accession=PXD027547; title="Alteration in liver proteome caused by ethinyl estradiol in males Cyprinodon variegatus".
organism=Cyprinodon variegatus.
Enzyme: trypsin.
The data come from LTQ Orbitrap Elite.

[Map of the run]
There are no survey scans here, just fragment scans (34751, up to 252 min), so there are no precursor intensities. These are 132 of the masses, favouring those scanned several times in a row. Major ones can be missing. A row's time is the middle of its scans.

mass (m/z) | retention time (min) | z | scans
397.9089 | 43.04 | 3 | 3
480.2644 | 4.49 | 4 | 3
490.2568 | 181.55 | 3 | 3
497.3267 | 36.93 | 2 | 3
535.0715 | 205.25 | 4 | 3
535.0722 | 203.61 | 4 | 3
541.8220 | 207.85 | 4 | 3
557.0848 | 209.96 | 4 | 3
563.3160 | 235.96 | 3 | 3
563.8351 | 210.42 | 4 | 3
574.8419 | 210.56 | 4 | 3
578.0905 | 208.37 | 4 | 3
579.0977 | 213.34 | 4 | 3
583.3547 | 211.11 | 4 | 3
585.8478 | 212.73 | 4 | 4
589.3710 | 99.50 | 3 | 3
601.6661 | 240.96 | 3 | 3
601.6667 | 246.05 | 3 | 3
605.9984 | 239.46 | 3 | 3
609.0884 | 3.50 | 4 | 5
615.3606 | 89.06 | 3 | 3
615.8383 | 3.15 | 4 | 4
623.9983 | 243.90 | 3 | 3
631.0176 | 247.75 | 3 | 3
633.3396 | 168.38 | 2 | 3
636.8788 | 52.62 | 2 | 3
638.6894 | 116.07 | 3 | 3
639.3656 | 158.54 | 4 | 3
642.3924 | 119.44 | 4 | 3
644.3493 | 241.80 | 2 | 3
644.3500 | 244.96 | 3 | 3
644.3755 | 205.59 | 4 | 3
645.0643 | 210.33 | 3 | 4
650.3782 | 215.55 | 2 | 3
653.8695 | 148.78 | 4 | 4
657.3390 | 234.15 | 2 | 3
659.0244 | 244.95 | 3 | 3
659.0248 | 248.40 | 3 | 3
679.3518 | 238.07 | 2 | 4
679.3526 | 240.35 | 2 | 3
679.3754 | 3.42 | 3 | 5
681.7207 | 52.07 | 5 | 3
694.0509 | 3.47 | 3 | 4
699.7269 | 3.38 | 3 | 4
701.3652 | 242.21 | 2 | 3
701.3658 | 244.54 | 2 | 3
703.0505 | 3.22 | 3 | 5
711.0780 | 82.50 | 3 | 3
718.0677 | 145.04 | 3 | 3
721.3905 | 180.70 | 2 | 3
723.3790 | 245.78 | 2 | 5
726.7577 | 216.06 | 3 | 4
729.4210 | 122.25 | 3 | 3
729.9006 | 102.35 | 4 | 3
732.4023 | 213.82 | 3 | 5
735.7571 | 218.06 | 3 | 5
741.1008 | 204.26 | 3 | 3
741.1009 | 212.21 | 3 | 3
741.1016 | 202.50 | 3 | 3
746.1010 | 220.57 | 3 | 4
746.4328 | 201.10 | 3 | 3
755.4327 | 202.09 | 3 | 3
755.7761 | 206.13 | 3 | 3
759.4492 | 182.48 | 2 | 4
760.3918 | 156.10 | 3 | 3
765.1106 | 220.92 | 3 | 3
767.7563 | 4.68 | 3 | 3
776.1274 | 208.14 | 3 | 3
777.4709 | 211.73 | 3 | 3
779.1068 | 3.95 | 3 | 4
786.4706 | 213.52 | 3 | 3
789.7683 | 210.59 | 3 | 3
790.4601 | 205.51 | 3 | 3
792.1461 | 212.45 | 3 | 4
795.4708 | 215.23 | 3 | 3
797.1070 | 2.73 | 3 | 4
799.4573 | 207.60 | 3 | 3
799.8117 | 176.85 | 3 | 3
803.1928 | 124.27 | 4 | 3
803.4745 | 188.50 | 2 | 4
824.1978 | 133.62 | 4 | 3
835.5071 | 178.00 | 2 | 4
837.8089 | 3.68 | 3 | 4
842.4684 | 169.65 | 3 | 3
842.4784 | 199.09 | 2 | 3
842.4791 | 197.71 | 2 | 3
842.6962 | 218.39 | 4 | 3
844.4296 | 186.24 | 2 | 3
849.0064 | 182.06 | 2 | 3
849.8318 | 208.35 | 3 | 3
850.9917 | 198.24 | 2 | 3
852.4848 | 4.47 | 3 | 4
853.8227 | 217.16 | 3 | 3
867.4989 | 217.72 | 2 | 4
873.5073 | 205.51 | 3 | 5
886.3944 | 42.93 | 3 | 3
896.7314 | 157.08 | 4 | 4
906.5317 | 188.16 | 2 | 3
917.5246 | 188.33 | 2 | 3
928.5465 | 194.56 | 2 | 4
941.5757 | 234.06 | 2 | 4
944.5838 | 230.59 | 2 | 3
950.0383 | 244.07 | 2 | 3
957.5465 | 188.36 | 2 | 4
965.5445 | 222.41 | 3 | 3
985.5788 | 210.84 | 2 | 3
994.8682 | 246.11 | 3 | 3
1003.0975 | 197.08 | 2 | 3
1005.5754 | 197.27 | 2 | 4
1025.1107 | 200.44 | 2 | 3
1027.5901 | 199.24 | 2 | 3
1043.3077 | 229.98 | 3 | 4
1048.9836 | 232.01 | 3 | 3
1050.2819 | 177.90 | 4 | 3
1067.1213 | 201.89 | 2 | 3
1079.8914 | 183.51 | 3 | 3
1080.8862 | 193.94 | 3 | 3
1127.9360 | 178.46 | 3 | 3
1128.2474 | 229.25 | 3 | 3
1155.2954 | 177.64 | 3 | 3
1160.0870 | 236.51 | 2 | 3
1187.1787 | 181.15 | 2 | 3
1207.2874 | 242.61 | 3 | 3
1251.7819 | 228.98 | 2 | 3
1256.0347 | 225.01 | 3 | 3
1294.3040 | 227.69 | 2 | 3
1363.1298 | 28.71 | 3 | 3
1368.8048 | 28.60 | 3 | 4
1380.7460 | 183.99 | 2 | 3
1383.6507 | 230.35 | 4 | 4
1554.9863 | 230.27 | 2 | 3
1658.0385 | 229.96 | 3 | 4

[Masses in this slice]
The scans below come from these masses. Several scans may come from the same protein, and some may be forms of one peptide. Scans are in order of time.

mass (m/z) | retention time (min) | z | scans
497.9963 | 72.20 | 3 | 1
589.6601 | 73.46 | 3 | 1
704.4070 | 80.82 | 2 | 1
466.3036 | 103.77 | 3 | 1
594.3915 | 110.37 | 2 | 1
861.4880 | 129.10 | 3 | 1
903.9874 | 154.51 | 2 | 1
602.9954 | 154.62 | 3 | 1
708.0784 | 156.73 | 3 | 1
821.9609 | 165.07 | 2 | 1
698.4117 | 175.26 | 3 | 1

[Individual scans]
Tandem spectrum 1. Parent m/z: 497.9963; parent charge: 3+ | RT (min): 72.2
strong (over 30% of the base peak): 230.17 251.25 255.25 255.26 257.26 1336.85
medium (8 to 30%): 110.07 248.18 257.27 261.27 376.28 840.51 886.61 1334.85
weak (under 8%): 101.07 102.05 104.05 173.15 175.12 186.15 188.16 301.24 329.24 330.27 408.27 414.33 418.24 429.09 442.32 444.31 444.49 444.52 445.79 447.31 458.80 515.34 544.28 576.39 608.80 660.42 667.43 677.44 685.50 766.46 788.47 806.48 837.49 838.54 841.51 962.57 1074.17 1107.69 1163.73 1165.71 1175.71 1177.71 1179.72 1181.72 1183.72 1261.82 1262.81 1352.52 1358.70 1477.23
Assigned peaks: 376.28 is y1; 576.39 is y3; 677.44 is y4; 806.48 is y5; 1163.73 is y6; 329.24 is b1; 408.27 is b3^2+; 458.80 is b4^2+; 515.34 is b5^2+; 660.42 is y4-17; 788.47 is y5-18; 301.24 is a1; 102.05 is E immonium; 230.17 is whole tag
Best candidate: [TMT6plex]-VK[TMT6plex]ETLSK[TMT6plex] (90%)

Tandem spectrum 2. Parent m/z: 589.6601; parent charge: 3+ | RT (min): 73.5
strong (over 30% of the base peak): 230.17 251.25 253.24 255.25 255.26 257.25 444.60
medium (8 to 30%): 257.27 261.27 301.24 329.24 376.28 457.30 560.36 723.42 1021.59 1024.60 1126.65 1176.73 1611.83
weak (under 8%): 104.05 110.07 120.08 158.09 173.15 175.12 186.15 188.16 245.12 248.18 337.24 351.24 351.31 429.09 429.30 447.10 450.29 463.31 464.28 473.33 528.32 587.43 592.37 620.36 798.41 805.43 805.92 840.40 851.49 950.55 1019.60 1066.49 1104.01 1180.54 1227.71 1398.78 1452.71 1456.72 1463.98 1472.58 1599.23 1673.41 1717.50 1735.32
Assigned peaks: 175.12 is y1; 840.40 is y8; 1066.49 is y10; 1180.54 is y11; 587.43 is b1; 351.24 is b2^2+; 464.28 is b4^2+; 528.32 is b6^2+; 1126.65 is b7; 1227.71 is b8; 158.09 is y1-17; 245.12 is y2-17; 104.05 is M immonium; 120.08 is F immonium; 230.17 is whole tag
Best candidate: [TMT6plex]-K[TMT6plex]NPEAGATFMSR (90%)

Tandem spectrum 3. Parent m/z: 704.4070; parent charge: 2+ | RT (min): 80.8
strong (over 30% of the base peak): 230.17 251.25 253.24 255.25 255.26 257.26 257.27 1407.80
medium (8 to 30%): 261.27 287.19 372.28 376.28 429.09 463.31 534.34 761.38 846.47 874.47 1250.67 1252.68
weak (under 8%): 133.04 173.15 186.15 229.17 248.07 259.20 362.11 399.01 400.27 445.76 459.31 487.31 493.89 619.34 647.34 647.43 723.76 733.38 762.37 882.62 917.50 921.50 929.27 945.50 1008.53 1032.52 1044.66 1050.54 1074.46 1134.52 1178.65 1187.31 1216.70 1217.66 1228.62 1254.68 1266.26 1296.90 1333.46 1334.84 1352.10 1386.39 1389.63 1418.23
Assigned peaks: 376.28 is y1; 463.31 is y2; 534.34 is y3; 647.43 is y4; 921.50 is y6; 1008.53 is y7; 287.19 is b1; 400.27 is b2; 487.31 is b3; 647.34 is b4; 761.38 is b5; 874.47 is b6; 945.50 is b7; 259.20 is a1; 372.28 is a2; 459.31 is a3; 619.34 is a4; 733.38 is a5; 846.47 is a6; 917.50 is a7; 1407.80 is parent; 362.11 is internal-SC[Carbamidomethyl]N; 133.04 is C(cam) immonium; 230.17 is whole tag
Best candidate: [TMT6plex]-GISC[Carbamidomethyl]NIASK[TMT6plex] (99%)

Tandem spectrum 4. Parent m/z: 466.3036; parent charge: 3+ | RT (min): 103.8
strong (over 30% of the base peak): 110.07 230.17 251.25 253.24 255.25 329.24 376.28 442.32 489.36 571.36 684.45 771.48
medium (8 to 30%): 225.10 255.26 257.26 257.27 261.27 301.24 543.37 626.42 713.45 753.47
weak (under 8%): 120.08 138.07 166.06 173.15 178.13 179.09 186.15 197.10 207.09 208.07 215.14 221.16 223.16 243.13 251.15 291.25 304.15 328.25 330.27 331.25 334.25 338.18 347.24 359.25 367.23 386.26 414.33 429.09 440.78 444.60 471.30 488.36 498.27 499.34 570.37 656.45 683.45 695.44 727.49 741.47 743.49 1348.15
Assigned peaks: 376.28 is y1; 489.36 is y2; 626.42 is y3; 713.45 is y4; 329.24 is b1; 442.32 is b2; 571.36 is b3; 684.45 is b4; 771.48 is b5; 359.25 is y1-17; 695.44 is y4-18; 753.47 is b5-18; 301.24 is a1; 414.33 is a2; 543.37 is a3; 656.45 is a4; 743.49 is a5; 197.10 is internal-SH-28; 207.09 is internal-SH-18; 215.14 is internal-LE-28; 223.16 is internal-HL-28; 225.10 is internal-SH; 243.13 is internal-LE; 251.15 is internal-HL; 338.18 is internal-LSH; 110.07 is H immonium; 230.17 is whole tag
Best candidate: [TMT6plex]-VLELSHLK[TMT6plex] (99%)

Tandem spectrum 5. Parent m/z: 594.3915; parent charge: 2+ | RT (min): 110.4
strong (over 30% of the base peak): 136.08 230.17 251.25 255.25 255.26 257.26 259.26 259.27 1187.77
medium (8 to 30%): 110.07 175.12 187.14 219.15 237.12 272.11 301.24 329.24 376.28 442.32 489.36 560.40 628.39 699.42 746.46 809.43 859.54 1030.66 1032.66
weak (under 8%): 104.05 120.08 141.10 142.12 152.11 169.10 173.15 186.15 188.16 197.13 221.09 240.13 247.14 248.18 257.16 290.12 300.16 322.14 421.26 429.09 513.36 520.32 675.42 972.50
Assigned peaks: 376.28 is y1; 489.36 is y2; 560.40 is y3; 675.42 is y4; 746.46 is y5; 859.54 is y6; 329.24 is b1; 442.32 is b2; 513.36 is b3; 628.39 is b4; 699.42 is b5; 301.24 is a1; 1187.77 is parent; 230.17 is whole tag
Best candidate: [TMT6plex]-VLADALK[TMT6plex] (55%); else [TMT6plex]-VLAADLK[TMT6plex] (15%); else anything else (30%)
The peaks leave doubt about the order of one residue pair.

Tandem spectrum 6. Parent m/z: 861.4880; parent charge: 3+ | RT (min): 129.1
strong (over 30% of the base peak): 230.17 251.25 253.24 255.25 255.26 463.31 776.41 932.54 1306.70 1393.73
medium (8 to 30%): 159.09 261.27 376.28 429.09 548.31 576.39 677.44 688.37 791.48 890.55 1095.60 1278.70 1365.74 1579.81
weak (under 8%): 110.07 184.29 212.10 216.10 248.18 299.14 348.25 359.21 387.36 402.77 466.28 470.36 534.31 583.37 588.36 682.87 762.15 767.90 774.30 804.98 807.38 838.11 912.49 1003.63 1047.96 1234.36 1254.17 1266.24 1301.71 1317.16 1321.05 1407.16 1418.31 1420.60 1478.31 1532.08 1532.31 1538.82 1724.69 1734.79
Assigned peaks: 376.28 is y1; 463.31 is y2; 576.39 is y3; 677.44 is y4; 791.48 is y5; 890.55 is y6; 1003.63 is y7; 359.21 is b1; 932.54 is b4; 1095.60 is b5; 548.31 is b5^2+; 1306.70 is b7; 1393.73 is b8; 1579.81 is b9; 688.37 is b8-18^2+; 1278.70 is a7; 1365.74 is a8; 212.10 is internal-PN; 216.10 is internal-NT; 299.14 is internal-PNS; 159.09 is W immonium; 230.17 is whole tag
Best candidate: [TMT6plex]-EK[TMT6plex]TDYPNSWLVNTISK[TMT6plex] (99%)

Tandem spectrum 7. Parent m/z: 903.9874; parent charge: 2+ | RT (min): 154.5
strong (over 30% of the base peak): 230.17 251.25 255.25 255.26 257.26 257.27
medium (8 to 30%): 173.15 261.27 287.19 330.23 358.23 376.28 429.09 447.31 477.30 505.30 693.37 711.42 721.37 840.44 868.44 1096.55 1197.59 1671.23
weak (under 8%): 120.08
Assigned peaks: 376.28 is y1; 447.31 is y2; 711.42 is y4; 287.19 is b1; 358.23 is b2; 505.30 is b3; 721.37 is b5; 868.44 is b6; 1096.55 is b8; 1197.59 is b9; 330.23 is a2; 477.30 is a3; 693.37 is a5; 120.08 is F immonium; 230.17 is whole tag
Best candidate: [TMT6plex]-GAFSEFLDTYAK[TMT6plex] (99%)

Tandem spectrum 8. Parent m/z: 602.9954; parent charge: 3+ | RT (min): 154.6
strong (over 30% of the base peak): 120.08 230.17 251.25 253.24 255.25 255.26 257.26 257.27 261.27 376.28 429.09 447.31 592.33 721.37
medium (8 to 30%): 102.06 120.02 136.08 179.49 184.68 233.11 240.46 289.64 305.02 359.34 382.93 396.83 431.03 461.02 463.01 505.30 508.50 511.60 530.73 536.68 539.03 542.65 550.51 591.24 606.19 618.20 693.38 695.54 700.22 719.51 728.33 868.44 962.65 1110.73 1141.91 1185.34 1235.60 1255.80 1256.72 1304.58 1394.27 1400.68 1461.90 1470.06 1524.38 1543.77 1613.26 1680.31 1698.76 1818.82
The same neutral mass as scan 7, in a different charge state and at about the same time. The peaks in common include scan 7's b3, b5, b6, y1 and y2.
Assigned peaks: 376.28 is y1; 447.31 is y2; 505.30 is b3; 592.33 is b4; 721.37 is b5; 868.44 is b6; 693.38 is a5; 102.06 is E immonium; 120.08 is F immonium; 136.08 is Y immonium; 230.17 is whole tag
Best candidate: [TMT6plex]-GAFSEFLDTYAK[TMT6plex] (99%)

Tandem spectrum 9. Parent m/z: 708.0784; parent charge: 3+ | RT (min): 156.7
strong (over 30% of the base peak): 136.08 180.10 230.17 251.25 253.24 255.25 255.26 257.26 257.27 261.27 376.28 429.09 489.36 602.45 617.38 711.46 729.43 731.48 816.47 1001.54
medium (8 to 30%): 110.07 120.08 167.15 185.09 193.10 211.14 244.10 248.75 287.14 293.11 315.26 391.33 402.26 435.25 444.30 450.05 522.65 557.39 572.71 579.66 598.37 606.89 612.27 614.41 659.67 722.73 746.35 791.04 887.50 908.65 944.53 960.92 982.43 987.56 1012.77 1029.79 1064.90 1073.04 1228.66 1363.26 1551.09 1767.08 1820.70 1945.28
Assigned peaks: 376.28 is y1; 489.36 is y2; 602.45 is y3; 731.48 is y4; 444.30 is b2; 557.39 is b3; 614.41 is b4; 729.43 is b5; 816.47 is b6; 887.50 is b7; 944.53 is b8; 1001.54 is b9; 315.26 is a1; 136.08 is Y immonium; 230.17 is whole tag
Best candidate: [TMT6plex]-LTLGDSAGGLGGYEILK[TMT6plex] (99%)

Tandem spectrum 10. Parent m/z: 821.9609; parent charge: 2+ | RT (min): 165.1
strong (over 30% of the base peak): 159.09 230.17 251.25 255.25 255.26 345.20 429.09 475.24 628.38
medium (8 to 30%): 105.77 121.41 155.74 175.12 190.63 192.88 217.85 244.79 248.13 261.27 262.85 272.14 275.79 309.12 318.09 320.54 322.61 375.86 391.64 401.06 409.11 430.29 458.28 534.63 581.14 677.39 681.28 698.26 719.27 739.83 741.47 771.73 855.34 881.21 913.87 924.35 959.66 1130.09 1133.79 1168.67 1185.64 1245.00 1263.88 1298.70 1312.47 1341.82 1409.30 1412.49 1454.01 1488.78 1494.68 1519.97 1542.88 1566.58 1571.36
Assigned peaks: 175.12 is y1; 475.24 is y3; 1185.64 is y10; 1298.70 is y11; 345.20 is b1; 458.28 is b2; 628.38 is b4; 741.47 is b5; 1168.67 is b9; 272.14 is y2-17; 430.29 is a2; 159.09 is W immonium; 230.17 is whole tag
Best candidate: [TMT6plex]-DLLGLQLADWNR (75%); else anything else (25%)

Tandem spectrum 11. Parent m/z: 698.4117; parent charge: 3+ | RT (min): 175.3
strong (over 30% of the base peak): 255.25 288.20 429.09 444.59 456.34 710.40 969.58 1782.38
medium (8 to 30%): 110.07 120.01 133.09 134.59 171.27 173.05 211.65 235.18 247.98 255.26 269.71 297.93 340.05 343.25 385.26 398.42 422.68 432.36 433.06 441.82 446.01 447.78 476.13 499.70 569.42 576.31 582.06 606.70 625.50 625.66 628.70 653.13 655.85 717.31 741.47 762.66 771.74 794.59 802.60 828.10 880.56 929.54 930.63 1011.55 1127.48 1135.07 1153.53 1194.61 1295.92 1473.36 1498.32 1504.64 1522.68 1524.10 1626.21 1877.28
Assigned peaks: 288.20 is y2; 710.40 is y6; 1011.55 is y9; 343.25 is b1; 456.34 is b2; 569.42 is b3; 741.47 is b5; 969.58 is b7; 110.07 is H immonium
Best candidate: [TMT6plex]-ILIDGLDISTIGLHDLR (99%)

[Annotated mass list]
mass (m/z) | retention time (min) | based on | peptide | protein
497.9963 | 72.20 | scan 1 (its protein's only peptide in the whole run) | [TMT6plex]-VK[TMT6plex]ETLSK[TMT6plex] | Selenoprotein J (A0A3Q2CHN5) (rests on one peptide)
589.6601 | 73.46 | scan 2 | [TMT6plex]-K[TMT6plex]NPEAGATFMSR | a variant or close relative of ATP binding cassette subfamily C member 2 (A0A3Q2CAE9)
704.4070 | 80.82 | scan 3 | [TMT6plex]-GISC[Carbamidomethyl]NIASK[TMT6plex] | ATP binding cassette subfamily C member 2 (A0A3Q2CAE9)
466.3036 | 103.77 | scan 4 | [TMT6plex]-VLELSHLK[TMT6plex] | ATP binding cassette subfamily C member 2 (A0A3Q2CAE9)
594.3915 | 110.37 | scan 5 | [TMT6plex]-VLADALK[TMT6plex] (uncertain) | -
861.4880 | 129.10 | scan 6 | [TMT6plex]-EK[TMT6plex]TDYPNSWLVNTISK[TMT6plex] | ATP binding cassette subfamily C member 2 (A0A3Q2CAE9)
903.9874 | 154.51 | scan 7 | [TMT6plex]-GAFSEFLDTYAK[TMT6plex] | ATP binding cassette subfamily C member 2 (A0A3Q2CAE9)
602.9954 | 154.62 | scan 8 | [TMT6plex]-GAFSEFLDTYAK[TMT6plex] | ATP binding cassette subfamily C member 2 (A0A3Q2CAE9)
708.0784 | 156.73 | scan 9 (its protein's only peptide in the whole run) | [TMT6plex]-LTLGDSAGGLGGYEILK[TMT6plex] | Tumor necrosis factor receptor type 1-associated DEATH domain protein (A0A3Q2GCF0) (rests on one peptide)
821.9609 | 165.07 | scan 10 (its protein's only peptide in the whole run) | [TMT6plex]-DLLGLQLADWNR (uncertain) | Nuclear pore complex protein Nup98-Nup96 (A0A3Q2EB38), if the peptide is right (rests on one peptide)
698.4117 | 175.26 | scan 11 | [TMT6plex]-ILIDGLDISTIGLHDLR | ATP binding cassette subfamily C member 2 (A0A3Q2CAE9)

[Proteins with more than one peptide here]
- Scans 2, 3, 4, 6, 7, 8 and 11: 6 peptides of ATP binding cassette subfamily C member 2 (A0A3Q2CAE9) or of its close relatives.